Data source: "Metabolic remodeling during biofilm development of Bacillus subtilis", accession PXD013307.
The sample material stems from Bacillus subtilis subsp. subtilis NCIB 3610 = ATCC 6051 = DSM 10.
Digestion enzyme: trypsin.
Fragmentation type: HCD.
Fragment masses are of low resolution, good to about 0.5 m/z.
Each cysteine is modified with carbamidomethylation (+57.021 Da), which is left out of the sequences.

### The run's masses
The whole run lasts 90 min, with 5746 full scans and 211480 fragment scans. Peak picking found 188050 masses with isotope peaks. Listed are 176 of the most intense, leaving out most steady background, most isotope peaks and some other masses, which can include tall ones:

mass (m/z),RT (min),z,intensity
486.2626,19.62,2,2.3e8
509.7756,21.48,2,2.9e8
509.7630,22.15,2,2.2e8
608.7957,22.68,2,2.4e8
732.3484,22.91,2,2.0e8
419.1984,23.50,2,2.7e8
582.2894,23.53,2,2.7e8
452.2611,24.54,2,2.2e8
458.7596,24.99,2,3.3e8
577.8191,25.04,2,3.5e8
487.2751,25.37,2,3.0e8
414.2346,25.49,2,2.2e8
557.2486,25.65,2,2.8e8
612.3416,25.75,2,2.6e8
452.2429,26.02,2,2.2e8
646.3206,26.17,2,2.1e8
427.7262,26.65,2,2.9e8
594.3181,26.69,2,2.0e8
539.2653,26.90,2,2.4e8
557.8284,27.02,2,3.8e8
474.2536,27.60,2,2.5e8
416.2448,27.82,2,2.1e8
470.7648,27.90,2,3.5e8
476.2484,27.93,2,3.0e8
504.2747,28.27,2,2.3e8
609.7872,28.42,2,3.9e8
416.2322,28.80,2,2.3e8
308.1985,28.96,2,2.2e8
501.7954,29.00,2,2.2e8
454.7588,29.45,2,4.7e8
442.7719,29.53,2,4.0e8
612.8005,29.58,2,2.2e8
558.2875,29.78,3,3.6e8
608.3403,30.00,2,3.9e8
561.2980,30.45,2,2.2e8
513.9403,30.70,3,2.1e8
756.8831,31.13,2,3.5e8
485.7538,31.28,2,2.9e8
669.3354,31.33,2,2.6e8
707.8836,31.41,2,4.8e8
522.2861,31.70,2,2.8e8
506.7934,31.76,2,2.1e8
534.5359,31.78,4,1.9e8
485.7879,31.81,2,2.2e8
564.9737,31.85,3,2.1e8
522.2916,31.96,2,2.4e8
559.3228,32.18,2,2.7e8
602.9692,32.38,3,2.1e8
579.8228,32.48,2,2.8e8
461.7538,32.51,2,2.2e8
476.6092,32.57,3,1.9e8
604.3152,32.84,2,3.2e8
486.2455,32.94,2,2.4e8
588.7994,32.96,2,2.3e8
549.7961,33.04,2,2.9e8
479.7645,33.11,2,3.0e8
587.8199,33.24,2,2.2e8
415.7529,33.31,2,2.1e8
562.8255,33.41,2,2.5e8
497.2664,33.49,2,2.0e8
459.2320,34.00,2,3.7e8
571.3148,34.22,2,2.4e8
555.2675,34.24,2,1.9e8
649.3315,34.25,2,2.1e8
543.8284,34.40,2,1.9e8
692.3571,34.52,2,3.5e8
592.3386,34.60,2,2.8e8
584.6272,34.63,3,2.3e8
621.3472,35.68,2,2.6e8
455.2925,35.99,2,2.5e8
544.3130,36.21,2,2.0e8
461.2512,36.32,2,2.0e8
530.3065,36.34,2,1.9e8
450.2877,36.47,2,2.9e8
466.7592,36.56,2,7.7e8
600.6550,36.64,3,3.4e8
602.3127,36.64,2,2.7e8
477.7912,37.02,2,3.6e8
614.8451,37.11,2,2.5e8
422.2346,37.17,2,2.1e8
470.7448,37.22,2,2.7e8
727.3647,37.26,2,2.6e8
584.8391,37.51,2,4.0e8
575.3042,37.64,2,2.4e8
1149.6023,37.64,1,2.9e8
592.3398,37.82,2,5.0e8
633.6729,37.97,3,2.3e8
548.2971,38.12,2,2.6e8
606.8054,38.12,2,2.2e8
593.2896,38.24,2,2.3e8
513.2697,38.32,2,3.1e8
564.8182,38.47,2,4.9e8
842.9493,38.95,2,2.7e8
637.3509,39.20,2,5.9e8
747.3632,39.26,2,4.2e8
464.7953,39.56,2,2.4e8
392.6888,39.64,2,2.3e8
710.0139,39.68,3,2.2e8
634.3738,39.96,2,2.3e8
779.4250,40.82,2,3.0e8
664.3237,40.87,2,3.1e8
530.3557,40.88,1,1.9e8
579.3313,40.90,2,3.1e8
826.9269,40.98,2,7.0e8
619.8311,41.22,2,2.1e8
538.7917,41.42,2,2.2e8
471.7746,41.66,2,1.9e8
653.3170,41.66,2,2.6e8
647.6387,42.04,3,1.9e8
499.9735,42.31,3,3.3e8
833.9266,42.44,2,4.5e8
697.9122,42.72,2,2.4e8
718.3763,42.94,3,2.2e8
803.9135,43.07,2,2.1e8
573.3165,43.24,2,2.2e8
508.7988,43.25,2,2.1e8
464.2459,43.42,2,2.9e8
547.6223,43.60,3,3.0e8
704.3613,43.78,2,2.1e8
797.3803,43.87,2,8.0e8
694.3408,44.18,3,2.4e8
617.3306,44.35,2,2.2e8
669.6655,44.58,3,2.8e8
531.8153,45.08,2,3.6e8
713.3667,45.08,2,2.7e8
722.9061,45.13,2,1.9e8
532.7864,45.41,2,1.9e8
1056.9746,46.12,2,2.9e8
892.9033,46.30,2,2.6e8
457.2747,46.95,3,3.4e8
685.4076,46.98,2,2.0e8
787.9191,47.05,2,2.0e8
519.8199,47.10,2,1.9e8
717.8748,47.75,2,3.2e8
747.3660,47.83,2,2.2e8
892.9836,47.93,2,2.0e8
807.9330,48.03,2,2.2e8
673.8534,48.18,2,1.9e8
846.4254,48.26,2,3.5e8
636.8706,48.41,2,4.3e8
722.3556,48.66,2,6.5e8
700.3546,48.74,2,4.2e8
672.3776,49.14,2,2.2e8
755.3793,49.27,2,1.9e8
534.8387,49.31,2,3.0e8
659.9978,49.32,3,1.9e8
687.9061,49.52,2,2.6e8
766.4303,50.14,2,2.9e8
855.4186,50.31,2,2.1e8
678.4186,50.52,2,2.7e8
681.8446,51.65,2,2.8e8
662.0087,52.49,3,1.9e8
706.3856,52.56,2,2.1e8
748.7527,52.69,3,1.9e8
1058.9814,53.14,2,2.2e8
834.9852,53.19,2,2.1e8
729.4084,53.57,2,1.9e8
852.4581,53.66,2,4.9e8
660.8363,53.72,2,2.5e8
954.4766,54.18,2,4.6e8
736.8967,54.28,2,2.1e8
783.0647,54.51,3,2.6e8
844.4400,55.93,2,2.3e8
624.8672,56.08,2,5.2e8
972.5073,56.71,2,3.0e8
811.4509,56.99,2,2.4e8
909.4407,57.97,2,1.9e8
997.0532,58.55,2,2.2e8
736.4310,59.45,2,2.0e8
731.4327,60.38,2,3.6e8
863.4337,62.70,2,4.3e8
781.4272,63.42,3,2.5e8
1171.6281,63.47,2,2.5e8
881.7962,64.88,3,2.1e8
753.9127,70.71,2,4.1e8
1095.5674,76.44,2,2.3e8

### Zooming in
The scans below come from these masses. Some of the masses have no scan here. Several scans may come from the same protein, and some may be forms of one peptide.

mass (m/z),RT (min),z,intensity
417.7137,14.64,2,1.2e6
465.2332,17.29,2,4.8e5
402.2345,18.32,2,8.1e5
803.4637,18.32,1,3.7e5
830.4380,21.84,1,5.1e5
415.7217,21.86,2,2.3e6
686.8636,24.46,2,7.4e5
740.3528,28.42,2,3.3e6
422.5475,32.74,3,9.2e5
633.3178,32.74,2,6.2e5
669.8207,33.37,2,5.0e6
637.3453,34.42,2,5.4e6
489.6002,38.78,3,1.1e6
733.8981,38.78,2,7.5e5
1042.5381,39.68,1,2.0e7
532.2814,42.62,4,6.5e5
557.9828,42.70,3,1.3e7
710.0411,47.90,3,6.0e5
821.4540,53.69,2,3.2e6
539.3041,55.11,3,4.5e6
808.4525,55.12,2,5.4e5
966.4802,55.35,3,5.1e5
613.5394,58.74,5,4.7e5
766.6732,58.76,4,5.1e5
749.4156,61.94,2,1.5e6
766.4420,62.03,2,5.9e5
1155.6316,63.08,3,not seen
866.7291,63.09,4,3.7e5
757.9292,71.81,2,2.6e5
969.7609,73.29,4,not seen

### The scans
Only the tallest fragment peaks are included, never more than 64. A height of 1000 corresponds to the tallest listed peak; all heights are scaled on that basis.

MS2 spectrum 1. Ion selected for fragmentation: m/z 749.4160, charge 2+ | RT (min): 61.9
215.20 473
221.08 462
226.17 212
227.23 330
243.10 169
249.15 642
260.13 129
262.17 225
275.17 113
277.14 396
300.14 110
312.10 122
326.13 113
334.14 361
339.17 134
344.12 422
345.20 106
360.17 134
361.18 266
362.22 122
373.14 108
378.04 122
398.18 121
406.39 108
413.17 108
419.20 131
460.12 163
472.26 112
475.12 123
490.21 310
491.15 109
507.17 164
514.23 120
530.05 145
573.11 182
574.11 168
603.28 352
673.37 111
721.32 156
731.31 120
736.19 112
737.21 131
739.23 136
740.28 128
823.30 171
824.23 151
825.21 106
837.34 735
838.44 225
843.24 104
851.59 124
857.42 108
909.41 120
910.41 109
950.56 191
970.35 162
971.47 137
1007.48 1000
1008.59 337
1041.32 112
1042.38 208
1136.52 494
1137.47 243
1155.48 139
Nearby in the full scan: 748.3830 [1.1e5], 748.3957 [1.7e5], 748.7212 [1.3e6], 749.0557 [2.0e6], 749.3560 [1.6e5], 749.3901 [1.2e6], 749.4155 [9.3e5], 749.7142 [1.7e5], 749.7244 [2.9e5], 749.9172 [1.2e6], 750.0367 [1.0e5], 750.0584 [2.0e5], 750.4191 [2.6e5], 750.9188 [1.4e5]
Peaks accounted for:
y2 +LK: 260.13
y3 +T: 361.18
y4 +E: 490.21
y5 +I: 603.28
y7 +SF: 837.34
y7^2: 419.20
y8 +L: 950.56
y9 +G: 1007.48
y10 +E: 1136.52
b2 +IT: 215.20
b4 +FE: 491.15
y2-NH3: 243.10
b3-H2O: 344.12
a3: 334.14
y7 M+1: 838.44
y9 M+1: 1008.59
Best candidate: ITFEGLSFIETLK
Assignment confidence: very high, 99%
Protein: Putative sigma L-dependent transcriptional regulator YplP (yplP, P54156)

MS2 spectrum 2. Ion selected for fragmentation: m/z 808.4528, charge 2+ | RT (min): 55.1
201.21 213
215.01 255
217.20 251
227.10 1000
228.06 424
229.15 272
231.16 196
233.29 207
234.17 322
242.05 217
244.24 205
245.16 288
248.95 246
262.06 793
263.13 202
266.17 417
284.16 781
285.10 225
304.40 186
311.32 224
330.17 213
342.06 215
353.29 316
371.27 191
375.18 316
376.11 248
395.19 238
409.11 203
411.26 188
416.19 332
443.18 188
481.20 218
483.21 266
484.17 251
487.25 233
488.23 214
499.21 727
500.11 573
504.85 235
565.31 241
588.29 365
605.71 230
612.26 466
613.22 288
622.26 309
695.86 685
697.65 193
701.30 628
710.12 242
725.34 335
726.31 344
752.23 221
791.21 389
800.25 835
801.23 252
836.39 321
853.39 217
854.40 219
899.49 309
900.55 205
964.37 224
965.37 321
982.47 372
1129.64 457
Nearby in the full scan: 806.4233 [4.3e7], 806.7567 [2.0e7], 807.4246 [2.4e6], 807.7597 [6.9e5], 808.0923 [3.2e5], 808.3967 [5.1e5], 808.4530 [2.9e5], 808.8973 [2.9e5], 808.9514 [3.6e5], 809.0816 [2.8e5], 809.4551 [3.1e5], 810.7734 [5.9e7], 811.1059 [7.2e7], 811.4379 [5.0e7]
Peaks accounted for:
y2 +HK: 284.16
y4 +SQ: 499.21
y5 +L: 612.26
y6 +L: 725.34
y7 +Q: 853.39
y10^2 +NFQ: 622.26
b2 +IL: 227.10
b4 +FN: 488.23
y2-H2O: 266.17
y3-NH3: 395.19
y4-H2O: 481.20
Best candidate: ILFNFQQLLSQHK
Assignment confidence: very high, 99%
Protein: Malonate-semialdehyde dehydrogenase (iolA, P42412)

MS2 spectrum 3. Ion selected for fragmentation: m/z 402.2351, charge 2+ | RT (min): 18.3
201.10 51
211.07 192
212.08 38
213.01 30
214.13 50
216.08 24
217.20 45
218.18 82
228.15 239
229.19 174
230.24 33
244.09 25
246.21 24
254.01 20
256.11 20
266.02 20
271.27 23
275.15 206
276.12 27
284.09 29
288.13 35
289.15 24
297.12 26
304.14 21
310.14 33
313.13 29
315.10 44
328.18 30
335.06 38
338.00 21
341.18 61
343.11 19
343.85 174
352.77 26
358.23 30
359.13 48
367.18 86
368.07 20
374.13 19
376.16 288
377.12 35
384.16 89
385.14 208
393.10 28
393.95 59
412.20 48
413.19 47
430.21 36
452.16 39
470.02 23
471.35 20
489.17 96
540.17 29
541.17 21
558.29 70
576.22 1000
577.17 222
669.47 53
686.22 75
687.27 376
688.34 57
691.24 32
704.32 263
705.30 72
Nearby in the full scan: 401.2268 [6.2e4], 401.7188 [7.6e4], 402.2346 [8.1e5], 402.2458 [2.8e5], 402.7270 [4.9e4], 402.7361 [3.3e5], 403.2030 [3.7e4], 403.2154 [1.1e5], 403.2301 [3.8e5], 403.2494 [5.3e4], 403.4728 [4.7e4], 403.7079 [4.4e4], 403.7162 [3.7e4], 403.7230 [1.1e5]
Peaks accounted for:
y2 +AK: 218.18
y3 +G: 275.15
y4 +T: 376.16
y5 +L: 489.17
y6 +S: 576.22
y7 +Q: 704.32
b2 +VQ: 228.15
b3 +S: 315.10
y2-NH3: 201.10
y4-H2O: 358.23
y7-NH3: 687.27
y7-H2O^2: 343.85
b2-NH3: 211.07
b3-H2O: 297.12
y4 M+1: 377.12
y6 M+1: 577.17
y7-NH3 M+1: 688.34
y7 M+1: 705.30
Best candidate: VQSLTGAK
Assignment confidence: very high, 99%
Protein: Malonate-semialdehyde dehydrogenase (iolA, P42412)

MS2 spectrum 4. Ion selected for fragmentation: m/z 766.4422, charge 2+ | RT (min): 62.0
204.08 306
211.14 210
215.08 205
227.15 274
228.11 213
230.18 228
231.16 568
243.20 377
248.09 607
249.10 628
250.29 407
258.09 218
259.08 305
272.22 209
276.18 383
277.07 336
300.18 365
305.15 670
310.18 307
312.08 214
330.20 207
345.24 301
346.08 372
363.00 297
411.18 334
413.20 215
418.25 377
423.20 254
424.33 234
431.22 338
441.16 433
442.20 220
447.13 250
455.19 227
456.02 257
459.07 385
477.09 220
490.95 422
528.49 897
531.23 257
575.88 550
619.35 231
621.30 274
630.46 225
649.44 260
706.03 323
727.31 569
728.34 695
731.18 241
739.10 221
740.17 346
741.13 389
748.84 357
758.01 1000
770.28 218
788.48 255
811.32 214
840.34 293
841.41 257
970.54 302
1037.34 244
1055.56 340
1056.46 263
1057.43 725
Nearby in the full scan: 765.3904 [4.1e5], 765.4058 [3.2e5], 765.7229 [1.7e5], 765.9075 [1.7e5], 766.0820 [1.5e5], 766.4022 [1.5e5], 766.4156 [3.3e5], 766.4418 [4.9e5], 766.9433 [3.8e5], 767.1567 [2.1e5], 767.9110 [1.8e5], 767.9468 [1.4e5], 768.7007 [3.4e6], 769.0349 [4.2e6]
Peaks accounted for:
y2 +GK: 204.08
y3 +T: 305.15
y4 +I: 418.25
y5 +L: 531.23
y6 +V: 630.46
y7 +P: 727.31
y8 +L: 840.34
b2 +QF: 276.18
b3 +S: 363.00
b2-H2O: 258.09
b2-NH3: 259.08
b3-NH3: 346.08
b7-NH3: 788.48
a2: 248.09
Best candidate: QFSLSELPVLITGK
Assignment confidence: very high, 99%
Protein: Putative sigma L-dependent transcriptional regulator YplP (yplP, P54156)

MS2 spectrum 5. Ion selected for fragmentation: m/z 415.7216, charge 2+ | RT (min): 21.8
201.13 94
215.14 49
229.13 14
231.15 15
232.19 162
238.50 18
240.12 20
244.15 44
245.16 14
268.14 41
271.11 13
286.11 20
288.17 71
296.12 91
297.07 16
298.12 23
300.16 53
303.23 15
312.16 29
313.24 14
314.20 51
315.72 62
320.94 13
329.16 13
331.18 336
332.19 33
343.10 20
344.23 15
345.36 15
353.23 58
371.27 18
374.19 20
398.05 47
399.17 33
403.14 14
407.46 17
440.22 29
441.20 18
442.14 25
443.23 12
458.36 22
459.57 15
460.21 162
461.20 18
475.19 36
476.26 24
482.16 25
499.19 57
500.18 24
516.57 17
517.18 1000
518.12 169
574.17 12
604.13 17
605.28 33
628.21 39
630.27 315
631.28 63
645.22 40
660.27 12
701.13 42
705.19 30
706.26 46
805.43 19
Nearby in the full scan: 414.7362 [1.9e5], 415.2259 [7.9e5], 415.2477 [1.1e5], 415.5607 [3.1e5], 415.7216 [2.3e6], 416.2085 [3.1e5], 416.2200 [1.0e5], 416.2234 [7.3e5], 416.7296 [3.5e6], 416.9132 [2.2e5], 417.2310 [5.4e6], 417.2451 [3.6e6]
Peaks accounted for:
y2 +GR: 232.19
y3 +V: 331.18
y4 +E: 460.21
y5 +G: 517.18
y6 +L: 630.27
y6^2: 315.72
b2 +EA: 201.13
y2-NH3: 215.14
y4-H2O: 442.14
y5-H2O: 499.19
b3-H2O: 296.12
b4-H2O: 353.23
b5-H2O: 482.16
y4 M+1: 461.20
y5 M+1: 518.12
y6 M+1: 631.28
Best candidate: EALGEVGR
Assignment confidence: very high, 99%
Protein: Malonate-semialdehyde dehydrogenase (iolA, P42412)

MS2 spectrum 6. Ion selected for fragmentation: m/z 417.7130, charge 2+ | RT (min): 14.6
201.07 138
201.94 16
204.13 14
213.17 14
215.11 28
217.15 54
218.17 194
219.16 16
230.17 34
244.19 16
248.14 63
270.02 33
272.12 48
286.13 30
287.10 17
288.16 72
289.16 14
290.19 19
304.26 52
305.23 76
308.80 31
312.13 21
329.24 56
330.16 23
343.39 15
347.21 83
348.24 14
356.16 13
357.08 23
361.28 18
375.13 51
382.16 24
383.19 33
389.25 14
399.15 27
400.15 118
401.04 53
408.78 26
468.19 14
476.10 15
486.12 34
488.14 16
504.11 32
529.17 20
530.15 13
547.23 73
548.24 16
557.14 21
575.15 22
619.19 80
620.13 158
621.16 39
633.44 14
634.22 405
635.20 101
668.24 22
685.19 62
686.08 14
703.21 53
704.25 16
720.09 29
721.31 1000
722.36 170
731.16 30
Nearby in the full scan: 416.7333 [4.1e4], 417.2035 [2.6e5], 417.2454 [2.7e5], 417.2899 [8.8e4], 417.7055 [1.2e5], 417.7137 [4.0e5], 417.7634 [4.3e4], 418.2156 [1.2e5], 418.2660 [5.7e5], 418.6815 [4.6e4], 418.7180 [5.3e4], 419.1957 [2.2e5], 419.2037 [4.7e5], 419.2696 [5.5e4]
Peaks accounted for: none
Best candidate: unassigned

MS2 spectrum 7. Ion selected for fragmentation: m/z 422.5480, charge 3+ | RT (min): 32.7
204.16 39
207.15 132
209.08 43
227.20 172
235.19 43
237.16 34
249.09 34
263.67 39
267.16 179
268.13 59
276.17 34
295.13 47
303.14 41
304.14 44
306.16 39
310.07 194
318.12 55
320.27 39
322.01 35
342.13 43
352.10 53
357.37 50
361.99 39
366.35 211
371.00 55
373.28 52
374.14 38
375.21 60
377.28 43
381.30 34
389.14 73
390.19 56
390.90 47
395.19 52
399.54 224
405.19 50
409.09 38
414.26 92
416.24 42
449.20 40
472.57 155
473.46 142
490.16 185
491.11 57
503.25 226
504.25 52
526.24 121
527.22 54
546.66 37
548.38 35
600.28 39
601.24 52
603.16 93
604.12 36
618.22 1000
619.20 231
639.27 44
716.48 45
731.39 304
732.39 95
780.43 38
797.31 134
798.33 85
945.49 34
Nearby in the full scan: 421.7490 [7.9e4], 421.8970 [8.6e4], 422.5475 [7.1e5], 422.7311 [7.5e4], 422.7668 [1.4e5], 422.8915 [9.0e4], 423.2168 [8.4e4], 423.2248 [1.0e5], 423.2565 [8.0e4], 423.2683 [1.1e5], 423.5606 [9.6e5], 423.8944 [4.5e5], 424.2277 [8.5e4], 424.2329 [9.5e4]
Peaks accounted for:
y2 +GK: 204.16
y3 +N: 318.12
y4 +A: 389.14
y6 +LH: 639.27
y6^2: 320.27
y8 +GT: 797.31
y8^2: 399.54
y9^2 +F: 472.57
b3 +SSF: 322.01
y5 or b5: 526.24
y8 M+1: 798.33
Best candidate: SSFFGTLHANGK
Assignment confidence: very high, 99%
Protein: Malonate-semialdehyde dehydrogenase (iolA, P42412)

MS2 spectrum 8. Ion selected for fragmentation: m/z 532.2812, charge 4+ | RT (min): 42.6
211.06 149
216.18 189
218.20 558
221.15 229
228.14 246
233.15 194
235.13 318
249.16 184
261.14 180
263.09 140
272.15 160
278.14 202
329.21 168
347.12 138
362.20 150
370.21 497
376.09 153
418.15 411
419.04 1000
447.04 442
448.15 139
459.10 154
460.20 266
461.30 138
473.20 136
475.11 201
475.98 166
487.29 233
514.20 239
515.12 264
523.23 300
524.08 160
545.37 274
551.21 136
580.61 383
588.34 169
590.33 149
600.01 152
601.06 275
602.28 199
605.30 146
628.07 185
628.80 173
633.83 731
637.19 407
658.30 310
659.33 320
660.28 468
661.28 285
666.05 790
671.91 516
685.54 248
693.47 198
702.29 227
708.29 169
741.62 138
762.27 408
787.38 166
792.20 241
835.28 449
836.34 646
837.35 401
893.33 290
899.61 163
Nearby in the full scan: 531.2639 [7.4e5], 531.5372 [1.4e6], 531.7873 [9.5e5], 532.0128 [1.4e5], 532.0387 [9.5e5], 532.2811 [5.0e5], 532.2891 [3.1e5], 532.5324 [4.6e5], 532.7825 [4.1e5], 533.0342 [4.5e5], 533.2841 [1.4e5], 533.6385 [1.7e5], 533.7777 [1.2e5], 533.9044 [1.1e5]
Peaks accounted for:
y2 +AK: 218.20
y3 +E: 347.12
y4 +L: 460.20
y6 +TF: 708.29
y7 +Q: 836.34
y10^2 +GEH: 580.61
y12^2 +LI: 693.47
y13^2 +H: 762.27
y15^2 +FQ: 899.61
y16^3 +T: 633.83
y17^3 +N: 671.91
b2 +LN: 228.14
b3 +T: 329.21
b2-NH3: 211.06
y11^2 or b16^3: 637.19
y7 M+1: 837.35
Best candidate: LNTFQHLIGEHQTFLEAK
Assignment confidence: very high, 99%
Protein: Putative sigma L-dependent transcriptional regulator YplP (yplP, P54156)

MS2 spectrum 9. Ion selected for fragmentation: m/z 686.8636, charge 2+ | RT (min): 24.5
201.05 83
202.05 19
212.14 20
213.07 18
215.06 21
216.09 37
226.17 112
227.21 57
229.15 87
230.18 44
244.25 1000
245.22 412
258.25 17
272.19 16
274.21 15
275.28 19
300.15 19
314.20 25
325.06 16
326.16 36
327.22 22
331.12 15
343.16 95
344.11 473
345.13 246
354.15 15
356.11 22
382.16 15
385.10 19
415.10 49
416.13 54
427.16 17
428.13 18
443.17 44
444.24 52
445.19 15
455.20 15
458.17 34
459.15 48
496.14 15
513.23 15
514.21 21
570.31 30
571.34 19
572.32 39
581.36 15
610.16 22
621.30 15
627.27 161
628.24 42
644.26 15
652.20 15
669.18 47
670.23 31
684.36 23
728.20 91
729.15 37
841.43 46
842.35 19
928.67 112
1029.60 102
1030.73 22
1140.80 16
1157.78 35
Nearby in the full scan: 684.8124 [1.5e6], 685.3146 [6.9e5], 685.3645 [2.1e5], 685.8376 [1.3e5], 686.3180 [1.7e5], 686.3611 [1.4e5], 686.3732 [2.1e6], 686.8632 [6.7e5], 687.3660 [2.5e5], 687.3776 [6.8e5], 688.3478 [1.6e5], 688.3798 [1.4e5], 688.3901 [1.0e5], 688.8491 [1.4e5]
Peaks accounted for:
y7: 841.43
y8 +S: 928.67
y9 +T: 1029.60
y10 +Q: 1157.78
b2 +NT: 216.09
b3 +Q: 344.11
y5-NH3: 610.16
b3-H2O: 326.16
b5-H2O: 514.21
y5 or b6-H2O: 627.27
y6 or b7-H2O: 728.20
y7 M+1: 842.35
y9 M+1: 1030.73
Best candidate: NTQTSLTPQQVR
Assignment confidence: very high, 99%
Protein: Putative sigma L-dependent transcriptional regulator YplP (yplP, P54156)

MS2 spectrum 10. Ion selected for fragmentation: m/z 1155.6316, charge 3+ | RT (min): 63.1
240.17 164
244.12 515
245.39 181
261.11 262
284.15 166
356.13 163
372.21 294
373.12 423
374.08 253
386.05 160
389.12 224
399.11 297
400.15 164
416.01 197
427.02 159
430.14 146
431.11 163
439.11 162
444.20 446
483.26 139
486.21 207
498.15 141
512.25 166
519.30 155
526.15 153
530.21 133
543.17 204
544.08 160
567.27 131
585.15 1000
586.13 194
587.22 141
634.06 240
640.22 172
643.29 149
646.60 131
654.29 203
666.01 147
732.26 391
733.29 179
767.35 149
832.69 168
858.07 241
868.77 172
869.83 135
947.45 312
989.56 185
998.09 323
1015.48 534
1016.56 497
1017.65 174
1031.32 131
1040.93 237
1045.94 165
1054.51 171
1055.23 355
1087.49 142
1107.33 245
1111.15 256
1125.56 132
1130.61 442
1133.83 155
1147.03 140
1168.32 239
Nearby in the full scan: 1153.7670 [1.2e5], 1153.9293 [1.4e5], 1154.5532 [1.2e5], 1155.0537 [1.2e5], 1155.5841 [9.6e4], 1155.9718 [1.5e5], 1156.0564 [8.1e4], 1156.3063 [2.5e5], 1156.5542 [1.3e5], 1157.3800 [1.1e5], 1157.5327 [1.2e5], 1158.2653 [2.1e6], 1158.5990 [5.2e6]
Peaks accounted for:
y3 +LEK: 389.12
y5 +PV: 585.15
y6 +F: 732.26
y9 +PSV: 1015.48
y10 +D: 1130.61
b4: 444.20
b6 +PL: 654.29
b7 +L: 767.35
b18^2: 998.09
b19^2 +L: 1054.51
b20^2 +L: 1111.15
y5-H2O or b10^2: 567.27
y5 M+1: 586.13
y6 M+1: 733.29
Best candidate: KSDIPLLTQHFLSNSGQQLLIDPSVFPVLEK via the M+1 peak
Assignment confidence: low, 60%
Other possibilities: KSDIPLLTQHFLSN(deam)SGQQLLIDPSVFPVLEK, very low, 10%; KSDIPLLTQHFLSNSGQQ(deam)LLIDPSVFPVLEK, very low, 5%; KSDIPLLTQHFLSNSGQ(deam)QLLIDPSVFPVLEK, very low, 5%
Protein: Putative sigma L-dependent transcriptional regulator YplP (yplP, P54156)

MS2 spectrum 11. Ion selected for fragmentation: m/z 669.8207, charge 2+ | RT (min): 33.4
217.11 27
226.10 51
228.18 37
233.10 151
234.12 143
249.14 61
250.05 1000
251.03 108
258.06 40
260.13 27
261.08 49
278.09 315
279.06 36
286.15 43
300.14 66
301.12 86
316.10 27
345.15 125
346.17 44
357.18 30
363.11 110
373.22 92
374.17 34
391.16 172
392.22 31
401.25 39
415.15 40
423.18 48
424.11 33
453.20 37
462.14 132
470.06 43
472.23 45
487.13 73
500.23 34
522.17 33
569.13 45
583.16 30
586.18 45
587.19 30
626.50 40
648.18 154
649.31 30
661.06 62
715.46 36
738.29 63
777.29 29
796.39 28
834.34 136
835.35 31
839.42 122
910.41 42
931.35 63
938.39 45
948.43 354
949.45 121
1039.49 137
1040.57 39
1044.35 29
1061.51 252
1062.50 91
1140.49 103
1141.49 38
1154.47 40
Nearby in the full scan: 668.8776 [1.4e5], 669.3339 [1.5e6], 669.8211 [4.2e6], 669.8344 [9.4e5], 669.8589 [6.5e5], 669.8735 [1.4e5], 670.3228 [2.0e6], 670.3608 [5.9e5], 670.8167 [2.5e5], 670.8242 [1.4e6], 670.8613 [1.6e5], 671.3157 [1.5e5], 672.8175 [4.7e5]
Peaks accounted for:
y2 +SK: 234.12
y3 +E: 363.11
y4 +V: 462.14
y5 +W: 648.18
y6 +E: 777.29
y7 +G: 834.34
y8 +N: 948.43
y9 +I: 1061.51
b2 +NY: 278.09
b3 +I: 391.16
y2-NH3: 217.11
y3-H2O: 345.15
y8-NH3: 931.35
b2-H2O: 260.13
b2-NH3: 261.08
b3-H2O: 373.22
b4-H2O: 487.13
a2: 250.05
b3 M+1: 392.22
y5 M+1: 649.31
y7 M+1: 835.35
y8 M+1: 949.45
y9 M+1: 1062.50
Best candidate: NYINGEWVESK
Assignment confidence: very high, 99%
Protein: Malonate-semialdehyde dehydrogenase (iolA, P42412)

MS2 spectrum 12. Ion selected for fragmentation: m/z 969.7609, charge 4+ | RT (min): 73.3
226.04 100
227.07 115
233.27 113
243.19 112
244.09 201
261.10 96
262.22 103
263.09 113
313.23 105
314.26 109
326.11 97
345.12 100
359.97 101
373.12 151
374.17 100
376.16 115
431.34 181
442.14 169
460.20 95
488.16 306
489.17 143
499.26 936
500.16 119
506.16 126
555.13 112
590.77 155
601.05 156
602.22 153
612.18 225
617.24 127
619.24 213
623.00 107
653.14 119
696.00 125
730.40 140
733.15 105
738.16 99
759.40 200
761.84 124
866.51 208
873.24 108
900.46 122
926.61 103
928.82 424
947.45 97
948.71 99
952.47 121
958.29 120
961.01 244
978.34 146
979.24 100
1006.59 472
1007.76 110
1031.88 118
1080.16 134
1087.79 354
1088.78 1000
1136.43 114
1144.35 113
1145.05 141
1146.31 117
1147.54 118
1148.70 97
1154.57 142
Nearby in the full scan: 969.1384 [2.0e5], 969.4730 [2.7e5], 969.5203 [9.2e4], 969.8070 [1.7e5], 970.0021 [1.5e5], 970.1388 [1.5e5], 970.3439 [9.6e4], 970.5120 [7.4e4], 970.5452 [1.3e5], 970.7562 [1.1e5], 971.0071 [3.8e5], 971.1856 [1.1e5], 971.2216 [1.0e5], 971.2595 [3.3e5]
Peaks accounted for: none
Best candidate: none found

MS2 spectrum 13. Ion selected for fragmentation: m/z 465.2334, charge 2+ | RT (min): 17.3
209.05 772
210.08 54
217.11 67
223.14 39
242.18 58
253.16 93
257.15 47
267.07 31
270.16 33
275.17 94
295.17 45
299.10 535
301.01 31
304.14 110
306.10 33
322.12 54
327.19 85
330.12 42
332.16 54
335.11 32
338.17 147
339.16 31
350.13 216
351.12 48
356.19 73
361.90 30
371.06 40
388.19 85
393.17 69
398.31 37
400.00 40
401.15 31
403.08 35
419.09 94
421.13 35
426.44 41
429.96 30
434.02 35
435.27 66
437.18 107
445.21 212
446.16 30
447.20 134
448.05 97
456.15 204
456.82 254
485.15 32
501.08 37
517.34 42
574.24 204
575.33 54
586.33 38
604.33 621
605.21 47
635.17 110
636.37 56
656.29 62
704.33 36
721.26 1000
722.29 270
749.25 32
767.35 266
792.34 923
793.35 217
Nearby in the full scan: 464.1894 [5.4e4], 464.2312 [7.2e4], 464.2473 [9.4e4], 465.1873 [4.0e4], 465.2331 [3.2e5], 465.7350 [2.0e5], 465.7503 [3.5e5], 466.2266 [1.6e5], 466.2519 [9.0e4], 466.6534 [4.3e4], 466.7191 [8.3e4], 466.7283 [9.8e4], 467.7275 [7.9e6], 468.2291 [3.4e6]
Peaks accounted for:
y3 +NVR: 388.19
y4 +G: 445.21
y5 +E: 574.24
y6 +F: 721.26
y7 +A: 792.34
b2 +HA: 209.05
b3 +F: 356.19
b4 +E: 485.15
b6 +GN: 656.29
y2-NH3: 257.15
y6-NH3: 704.33
b3-H2O: 338.17
p-H2O^2: 456.15
y4 M+1: 446.16
y5 M+1: 575.33
y6 M+1: 722.29
y7 M+1: 793.35
Best candidate: HAFEGNVR
Assignment confidence: very high, 99%
Protein: Putative sigma L-dependent transcriptional regulator YplP (yplP, P54156)

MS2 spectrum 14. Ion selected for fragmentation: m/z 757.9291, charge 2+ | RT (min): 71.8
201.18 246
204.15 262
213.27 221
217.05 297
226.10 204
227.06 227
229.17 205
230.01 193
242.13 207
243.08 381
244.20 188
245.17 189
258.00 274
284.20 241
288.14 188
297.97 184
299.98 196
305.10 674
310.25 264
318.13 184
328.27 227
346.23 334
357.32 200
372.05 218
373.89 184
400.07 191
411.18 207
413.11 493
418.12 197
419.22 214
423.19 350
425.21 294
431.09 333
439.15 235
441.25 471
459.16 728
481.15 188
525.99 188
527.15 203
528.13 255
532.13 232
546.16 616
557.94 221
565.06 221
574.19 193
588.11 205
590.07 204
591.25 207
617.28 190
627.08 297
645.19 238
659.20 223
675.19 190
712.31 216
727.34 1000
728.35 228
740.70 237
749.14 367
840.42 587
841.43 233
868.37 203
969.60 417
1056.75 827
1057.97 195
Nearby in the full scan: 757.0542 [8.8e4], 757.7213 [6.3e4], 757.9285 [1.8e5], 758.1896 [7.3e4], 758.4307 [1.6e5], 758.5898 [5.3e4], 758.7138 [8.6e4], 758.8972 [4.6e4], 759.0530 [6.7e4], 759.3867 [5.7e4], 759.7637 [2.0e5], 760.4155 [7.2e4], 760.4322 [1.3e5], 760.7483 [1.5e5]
Against scan 4, this peptide measures about 17.03 Da lighter. Shared peaks include that scan's y2, y3, y4, y7 and y8. Moved by the same mass: that scan's b3 to 346.23.
Peaks accounted for:
y2 +GK: 204.15
y3 +T: 305.10
y4 +I: 418.12
y7 +PVL: 727.34
y8 +L: 840.42
y9 +E: 969.60
y10 +S: 1056.75
b3 +(pyro)-QFS: 346.23
b4 +L: 459.16
b5 +S: 546.16
b6 +E: 675.19
y3-NH3: 288.14
b2-NH3: 242.13
b4-H2O: 441.25
b5-H2O: 528.13
b8-NH3: 868.37
a3: 318.13
a4: 431.09
p-H2O^2: 749.14
y7 M+1: 728.35
y8 M+1: 841.43
Best candidate: (pyro)-QFSLSELPVLITGK
Assignment confidence: very high, 99%
Protein: Putative sigma L-dependent transcriptional regulator YplP (yplP, P54156)

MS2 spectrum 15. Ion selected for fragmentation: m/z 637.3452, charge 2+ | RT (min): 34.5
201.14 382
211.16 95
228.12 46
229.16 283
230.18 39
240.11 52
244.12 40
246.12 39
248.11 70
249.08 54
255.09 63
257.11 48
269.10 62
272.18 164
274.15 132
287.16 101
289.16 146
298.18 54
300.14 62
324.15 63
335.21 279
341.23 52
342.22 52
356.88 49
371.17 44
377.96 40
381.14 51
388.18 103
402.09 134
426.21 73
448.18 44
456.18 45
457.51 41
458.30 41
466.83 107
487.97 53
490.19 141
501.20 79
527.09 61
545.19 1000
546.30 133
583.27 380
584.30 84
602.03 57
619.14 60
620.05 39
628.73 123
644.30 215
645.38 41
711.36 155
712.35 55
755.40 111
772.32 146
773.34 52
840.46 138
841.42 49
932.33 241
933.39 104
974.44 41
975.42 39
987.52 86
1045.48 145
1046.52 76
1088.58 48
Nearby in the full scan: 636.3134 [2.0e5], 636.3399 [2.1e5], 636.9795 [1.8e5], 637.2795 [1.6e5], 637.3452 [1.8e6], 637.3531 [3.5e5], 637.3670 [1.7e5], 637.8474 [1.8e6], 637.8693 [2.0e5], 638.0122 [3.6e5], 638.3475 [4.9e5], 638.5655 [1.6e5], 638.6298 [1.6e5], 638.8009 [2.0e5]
Peaks accounted for:
y2 +TK: 248.11
y3 +S: 335.21
y4 +I: 448.18
y5 +P: 545.19
y6 +V: 644.30
y7 +Q: 772.32
y8 +C: 932.33
y8^2: 466.83
y9 +L: 1045.48
b2 +EV: 229.16
y7-NH3: 755.40
b2-H2O: 211.16
b3-H2O: 324.15
b6-H2O: 711.36
a2: 201.14
y5 M+1: 546.30
y6 M+1: 645.38
y7 M+1: 773.34
y8 M+1: 933.39
y9 M+1: 1046.52
Best candidate: EVLCQVPISTK
Assignment confidence: very high, 99%
Protein: Malonate-semialdehyde dehydrogenase (iolA, P42412)

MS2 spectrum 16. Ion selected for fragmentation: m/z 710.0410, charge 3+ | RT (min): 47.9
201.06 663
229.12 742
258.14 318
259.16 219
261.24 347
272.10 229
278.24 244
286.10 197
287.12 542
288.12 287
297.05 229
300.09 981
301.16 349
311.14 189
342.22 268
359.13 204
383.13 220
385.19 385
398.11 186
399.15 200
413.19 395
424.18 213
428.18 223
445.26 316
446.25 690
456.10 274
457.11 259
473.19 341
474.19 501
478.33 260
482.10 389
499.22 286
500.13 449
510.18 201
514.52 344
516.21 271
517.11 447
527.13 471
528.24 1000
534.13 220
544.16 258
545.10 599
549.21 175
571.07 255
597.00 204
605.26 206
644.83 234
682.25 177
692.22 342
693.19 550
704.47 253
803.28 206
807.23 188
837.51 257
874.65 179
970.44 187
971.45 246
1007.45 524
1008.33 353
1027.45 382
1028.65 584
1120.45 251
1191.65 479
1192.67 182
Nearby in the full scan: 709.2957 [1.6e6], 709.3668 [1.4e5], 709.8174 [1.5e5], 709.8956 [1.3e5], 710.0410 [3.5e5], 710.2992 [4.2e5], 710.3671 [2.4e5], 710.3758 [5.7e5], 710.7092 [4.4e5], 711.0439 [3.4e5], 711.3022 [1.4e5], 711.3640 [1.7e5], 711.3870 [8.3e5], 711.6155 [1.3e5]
Peaks accounted for:
y2 +NK: 261.24
y8: 970.44
y9 +G: 1027.45
y11^2 +FL: 644.83
y13^3 +GV: 482.10
y15^2 +DD: 837.51
b4: 342.22
y3-NH3: 359.13
y9^2 or y14-H2O^3: 514.52
y10^2 or b12-H2O^2: 571.07
Best candidate: IGNGLDDGVFLGPVIREDNK
Assignment confidence: high, 90%
Protein: Malonate-semialdehyde dehydrogenase (iolA, P42412)

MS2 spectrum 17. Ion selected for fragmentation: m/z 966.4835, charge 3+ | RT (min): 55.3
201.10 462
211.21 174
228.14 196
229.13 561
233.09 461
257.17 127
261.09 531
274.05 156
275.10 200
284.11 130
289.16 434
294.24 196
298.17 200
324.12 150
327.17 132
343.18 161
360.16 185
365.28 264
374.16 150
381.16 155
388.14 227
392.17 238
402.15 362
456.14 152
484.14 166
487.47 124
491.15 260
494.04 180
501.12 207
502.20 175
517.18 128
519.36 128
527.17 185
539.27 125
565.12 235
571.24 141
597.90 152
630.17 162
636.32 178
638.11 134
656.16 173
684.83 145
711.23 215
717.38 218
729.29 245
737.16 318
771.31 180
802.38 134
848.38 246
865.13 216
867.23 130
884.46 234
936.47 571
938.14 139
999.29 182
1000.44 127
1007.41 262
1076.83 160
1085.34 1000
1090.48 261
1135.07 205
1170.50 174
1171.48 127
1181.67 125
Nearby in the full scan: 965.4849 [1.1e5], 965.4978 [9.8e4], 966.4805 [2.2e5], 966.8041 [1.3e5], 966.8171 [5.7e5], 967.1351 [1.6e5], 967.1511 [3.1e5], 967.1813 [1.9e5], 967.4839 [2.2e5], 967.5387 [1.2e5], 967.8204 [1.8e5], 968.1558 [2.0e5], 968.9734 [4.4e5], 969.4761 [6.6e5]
Peaks accounted for:
y2 +FK: 294.24
y3 +A: 365.28
y4 +E: 494.04
y5 +A: 565.12
y6 +A: 636.32
y7 +T: 737.16
y10 +AAQ: 1007.41
y11 +Y: 1170.50
y20^2: 1085.34
b2 +EV: 229.13
b5 +LCQ: 630.17
b6 +V: 729.29
y8-NH3: 848.38
b3-H2O: 324.12
b4-H2O: 484.14
b6-H2O: 711.23
a2: 201.10
y9 or y17^2: 936.47
y11 M+1: 1171.48
Best candidate: EVLCQVPISTKEDIDYAAQTAAEAFK
Assignment confidence: very high, 99%
Protein: Malonate-semialdehyde dehydrogenase (iolA, P42412)

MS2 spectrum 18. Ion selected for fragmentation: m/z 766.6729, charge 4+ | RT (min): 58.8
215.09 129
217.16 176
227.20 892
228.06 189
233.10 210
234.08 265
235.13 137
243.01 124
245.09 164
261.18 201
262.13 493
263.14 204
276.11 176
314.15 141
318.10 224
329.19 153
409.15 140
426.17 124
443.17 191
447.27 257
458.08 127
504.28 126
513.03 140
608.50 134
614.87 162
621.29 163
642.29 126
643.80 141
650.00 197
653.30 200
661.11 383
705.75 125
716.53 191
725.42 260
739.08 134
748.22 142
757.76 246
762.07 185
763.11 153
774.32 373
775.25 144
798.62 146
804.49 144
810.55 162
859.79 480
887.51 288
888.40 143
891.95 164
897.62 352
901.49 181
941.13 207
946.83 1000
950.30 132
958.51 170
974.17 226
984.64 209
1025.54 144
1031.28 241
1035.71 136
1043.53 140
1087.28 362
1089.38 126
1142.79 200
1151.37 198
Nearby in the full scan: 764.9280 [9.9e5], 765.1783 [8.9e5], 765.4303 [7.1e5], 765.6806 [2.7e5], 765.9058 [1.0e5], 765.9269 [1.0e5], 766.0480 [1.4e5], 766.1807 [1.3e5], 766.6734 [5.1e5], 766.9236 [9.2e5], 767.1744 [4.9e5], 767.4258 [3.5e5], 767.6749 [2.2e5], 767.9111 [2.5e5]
Peaks accounted for:
y3 +NGK: 318.10
y4 +E: 447.27
y6 +TI: 661.11
y7 +I: 774.32
y8 +L: 887.51
y17^2: 974.17
y19^2 +LL: 1087.28
y20^2 +Q: 1151.37
y22^3 +FQ: 859.79
y23^3 +N: 897.62
y24^3 +F: 946.83
b2 +IL: 227.20
b18^2: 1089.38
y7 M+1: 775.25
y8 M+1: 888.40
Best candidate: ILFNFQQLLSQHKEELAHLITIENGK
Assignment confidence: very high, 99%
Protein: Malonate-semialdehyde dehydrogenase (iolA, P42412)

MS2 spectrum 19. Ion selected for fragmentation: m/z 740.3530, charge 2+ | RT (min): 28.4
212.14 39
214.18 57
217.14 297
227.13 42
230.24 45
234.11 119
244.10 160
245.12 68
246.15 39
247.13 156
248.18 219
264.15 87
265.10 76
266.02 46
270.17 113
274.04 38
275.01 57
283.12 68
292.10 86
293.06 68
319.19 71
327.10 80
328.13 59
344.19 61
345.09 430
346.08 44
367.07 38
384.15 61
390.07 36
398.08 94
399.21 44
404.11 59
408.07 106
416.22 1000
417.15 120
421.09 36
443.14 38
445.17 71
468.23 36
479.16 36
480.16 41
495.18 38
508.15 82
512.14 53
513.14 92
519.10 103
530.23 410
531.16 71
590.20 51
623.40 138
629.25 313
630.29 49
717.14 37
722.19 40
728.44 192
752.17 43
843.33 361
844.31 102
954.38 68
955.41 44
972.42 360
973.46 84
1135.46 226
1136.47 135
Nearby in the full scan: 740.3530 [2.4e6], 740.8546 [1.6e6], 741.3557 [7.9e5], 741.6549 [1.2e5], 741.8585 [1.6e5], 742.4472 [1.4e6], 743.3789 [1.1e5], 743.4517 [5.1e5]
Peaks accounted for:
y2 +TK: 248.18
y3 +A: 319.19
y4 +P: 416.22
y5 +N: 530.23
y6 +V: 629.25
y7 +V: 728.44
y8 +D: 843.33
y9 +E: 972.42
y10 +Y: 1135.46
b2 +TD: 217.14
b3 +Q: 345.09
b4 +Y: 508.15
b6 +ED: 752.17
y2-H2O: 230.24
y4-H2O: 398.08
y5-H2O: 512.14
y5-NH3: 513.14
y9-H2O: 954.38
y11-H2O^2: 623.40
b3-H2O: 327.10
a4: 480.16
y4 M+1: 417.15
y5 M+1: 531.16
y6 M+1: 630.29
y8 M+1: 844.31
y9 M+1: 973.46
y10 M+1: 1136.47
Best candidate: TDQYEDVVNPATK
Assignment confidence: very high, 99%
Protein: Malonate-semialdehyde dehydrogenase (iolA, P42412)

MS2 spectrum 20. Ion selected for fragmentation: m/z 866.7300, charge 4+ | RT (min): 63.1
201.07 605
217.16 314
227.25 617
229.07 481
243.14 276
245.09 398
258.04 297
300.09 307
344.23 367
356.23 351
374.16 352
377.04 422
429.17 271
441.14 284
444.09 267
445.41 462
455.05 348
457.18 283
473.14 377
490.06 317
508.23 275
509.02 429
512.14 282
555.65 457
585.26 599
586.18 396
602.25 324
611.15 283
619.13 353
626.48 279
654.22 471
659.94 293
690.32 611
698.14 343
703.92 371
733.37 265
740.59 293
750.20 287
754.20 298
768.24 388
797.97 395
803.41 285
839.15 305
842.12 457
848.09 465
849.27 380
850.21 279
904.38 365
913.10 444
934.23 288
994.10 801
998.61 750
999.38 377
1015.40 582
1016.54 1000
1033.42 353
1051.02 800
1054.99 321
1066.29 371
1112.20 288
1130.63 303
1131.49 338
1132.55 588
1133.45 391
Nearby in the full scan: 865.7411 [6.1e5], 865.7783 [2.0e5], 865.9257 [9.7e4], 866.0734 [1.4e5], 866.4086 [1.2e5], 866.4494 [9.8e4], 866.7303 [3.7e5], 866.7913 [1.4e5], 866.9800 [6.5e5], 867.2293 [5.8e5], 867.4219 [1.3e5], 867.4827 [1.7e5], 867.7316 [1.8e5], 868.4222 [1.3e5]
Peaks accounted for:
y5: 585.26
y9: 1015.40
y9^2: 508.23
y10 +D: 1130.63
b4: 444.09
b6 +PL: 654.22
b14^2: 797.97
b17^2 +SGQ: 934.23
b19^2 +QL: 1054.99
y2-H2O: 258.04
b7-NH3: 750.20
Best candidate: KSDIPLLTQHFLSNSGQQLLIDPSVFPVLEK
Assignment confidence: high, 90%
Protein: Putative sigma L-dependent transcriptional regulator YplP (yplP, P54156)

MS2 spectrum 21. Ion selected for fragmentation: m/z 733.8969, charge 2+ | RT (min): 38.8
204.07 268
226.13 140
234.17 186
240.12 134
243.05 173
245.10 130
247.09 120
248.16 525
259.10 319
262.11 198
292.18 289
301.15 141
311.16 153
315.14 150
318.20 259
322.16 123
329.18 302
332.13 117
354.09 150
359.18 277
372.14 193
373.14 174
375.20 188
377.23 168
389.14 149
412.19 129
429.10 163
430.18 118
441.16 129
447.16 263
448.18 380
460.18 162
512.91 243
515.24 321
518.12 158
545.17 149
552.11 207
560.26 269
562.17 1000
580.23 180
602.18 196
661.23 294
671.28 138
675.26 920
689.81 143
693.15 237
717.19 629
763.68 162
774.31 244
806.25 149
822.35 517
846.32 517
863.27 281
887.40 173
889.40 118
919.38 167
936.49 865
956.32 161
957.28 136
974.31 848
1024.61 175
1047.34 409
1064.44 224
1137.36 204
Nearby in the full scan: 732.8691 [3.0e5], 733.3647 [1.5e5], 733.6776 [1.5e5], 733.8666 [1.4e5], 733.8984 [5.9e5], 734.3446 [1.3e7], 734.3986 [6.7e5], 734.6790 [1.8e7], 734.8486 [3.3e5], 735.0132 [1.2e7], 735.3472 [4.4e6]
Compared with scan 18, the neutral mass is about 1596.88 Da lighter. Shared peaks include that scan's y3, y4, y6, y7 and y8.
Peaks accounted for:
y2 +GK: 204.07
y3 +N: 318.20
y4 +E: 447.16
y5 +I: 560.26
y6 +T: 661.23
y7 +I: 774.31
y8 +L: 887.40
y9 +H: 1024.61
y9^2: 512.91
b2 +EE: 259.10
b3 +L: 372.14
b5 +AH: 580.23
b6 +L: 693.15
b7 +I: 806.25
y3-NH3: 301.15
y4-H2O: 429.10
b3-H2O: 354.09
b5-H2O: 562.17
b6-H2O: 675.26
b8-H2O: 889.40
Best candidate: EELAHLITIENGK
Assignment confidence: very high, 99%
Protein: Malonate-semialdehyde dehydrogenase (iolA, P42412)

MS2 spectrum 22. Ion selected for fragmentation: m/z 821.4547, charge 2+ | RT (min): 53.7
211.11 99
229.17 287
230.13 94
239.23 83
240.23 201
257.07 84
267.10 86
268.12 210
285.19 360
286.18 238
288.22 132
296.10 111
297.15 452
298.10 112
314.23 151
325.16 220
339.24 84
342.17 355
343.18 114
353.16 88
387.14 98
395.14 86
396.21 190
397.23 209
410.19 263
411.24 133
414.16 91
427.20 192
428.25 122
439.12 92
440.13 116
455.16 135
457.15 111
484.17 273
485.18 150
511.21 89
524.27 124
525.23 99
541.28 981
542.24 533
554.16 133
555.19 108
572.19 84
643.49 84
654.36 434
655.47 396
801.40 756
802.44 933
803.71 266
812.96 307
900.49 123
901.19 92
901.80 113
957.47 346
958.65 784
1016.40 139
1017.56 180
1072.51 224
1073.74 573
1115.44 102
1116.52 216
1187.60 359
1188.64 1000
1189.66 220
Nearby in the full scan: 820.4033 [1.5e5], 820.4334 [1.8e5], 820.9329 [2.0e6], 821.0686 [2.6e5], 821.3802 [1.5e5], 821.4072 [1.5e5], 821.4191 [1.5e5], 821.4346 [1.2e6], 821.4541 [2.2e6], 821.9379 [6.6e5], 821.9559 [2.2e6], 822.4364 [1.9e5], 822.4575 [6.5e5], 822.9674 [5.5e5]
Compared with scan 16, this peptide measures about 486.21 Da lighter. Shared peaks include scan 16's b4. Moved by the same mass: scan 16's y8 to 484.17 (y4 here), y9 to 541.28 (y5 here).
Peaks accounted for:
y2 +IR: 288.22
y3 +V: 387.14
y4 +P: 484.17
y5 +G: 541.28
y6 +L: 654.36
y7 +F: 801.40
y8 +V: 900.49
y9 +G: 957.47
y10 +D: 1072.51
y11 +D: 1187.60
b3 +IGN: 285.19
b4 +G: 342.17
b5 +L: 455.16
y5-NH3: 524.27
b3-H2O: 267.10
b3-NH3: 268.12
b4-NH3: 325.16
a3: 257.07
a5: 427.20
Best candidate: IGNGLDDGVFLGPVIR
Assignment confidence: very high, 99%
Protein: Malonate-semialdehyde dehydrogenase (iolA, P42412)

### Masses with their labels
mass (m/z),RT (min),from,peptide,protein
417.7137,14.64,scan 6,unassigned,-
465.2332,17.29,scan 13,HAFEGNVR,yplP
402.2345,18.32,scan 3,VQSLTGAK,iolA
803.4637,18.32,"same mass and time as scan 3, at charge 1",VQSLTGAK,iolA
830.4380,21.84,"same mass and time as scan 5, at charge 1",EALGEVGR,iolA
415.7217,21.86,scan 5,EALGEVGR,iolA
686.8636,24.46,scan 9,NTQTSLTPQQVR,yplP
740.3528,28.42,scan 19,TDQYEDVVNPATK,iolA
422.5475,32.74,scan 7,SSFFGTLHANGK,iolA
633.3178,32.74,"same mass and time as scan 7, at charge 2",SSFFGTLHANGK,iolA
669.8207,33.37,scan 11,NYINGEWVESK,iolA
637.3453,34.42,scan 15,EVLCQVPISTK,iolA
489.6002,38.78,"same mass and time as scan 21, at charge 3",EELAHLITIENGK,iolA
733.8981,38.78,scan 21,EELAHLITIENGK,iolA
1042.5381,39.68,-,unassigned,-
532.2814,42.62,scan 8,LNTFQHLIGEHQTFLEAK,yplP
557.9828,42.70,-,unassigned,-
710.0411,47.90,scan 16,IGNGLDDGVFLGPVIREDNK,iolA
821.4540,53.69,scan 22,IGNGLDDGVFLGPVIR,iolA
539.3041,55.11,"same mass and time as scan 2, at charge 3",ILFNFQQLLSQHK,iolA
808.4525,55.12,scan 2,ILFNFQQLLSQHK,iolA
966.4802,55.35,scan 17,EVLCQVPISTKEDIDYAAQTAAEAFK,iolA
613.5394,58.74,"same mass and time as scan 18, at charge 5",ILFNFQQLLSQHKEELAHLITIENGK,iolA
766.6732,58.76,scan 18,ILFNFQQLLSQHKEELAHLITIENGK,iolA
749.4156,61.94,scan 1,ITFEGLSFIETLK,yplP
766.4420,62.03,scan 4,QFSLSELPVLITGK,yplP
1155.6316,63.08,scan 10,KSDIPLLTQHFLSNSGQQLLIDPSVFPVLEK via the M+1 peak (modification uncertain),yplP
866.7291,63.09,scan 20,KSDIPLLTQHFLSNSGQQLLIDPSVFPVLEK,yplP
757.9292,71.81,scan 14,(pyro)-QFSLSELPVLITGK,yplP
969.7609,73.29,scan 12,unassigned,-

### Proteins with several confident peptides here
- Scans 1, 4, 8, 9, 10, 13, 14 and 20: 6 peptides of Putative sigma L-dependent transcriptional regulator YplP (yplP, P54156). These scans cover residues 7-24, 29-42, 164-202, 281-292 and 315-327 of its 331 residues.
- Scans 2, 3, 5, 7, 11, 15, 16, 17, 18, 19, 21 and 22: 12 peptides of Malonate-semialdehyde dehydrogenase (iolA, P42412). These scans cover residues 9-58, 71-96, 100-107, 247-254, 313-332 and 454-465 of its 487 residues.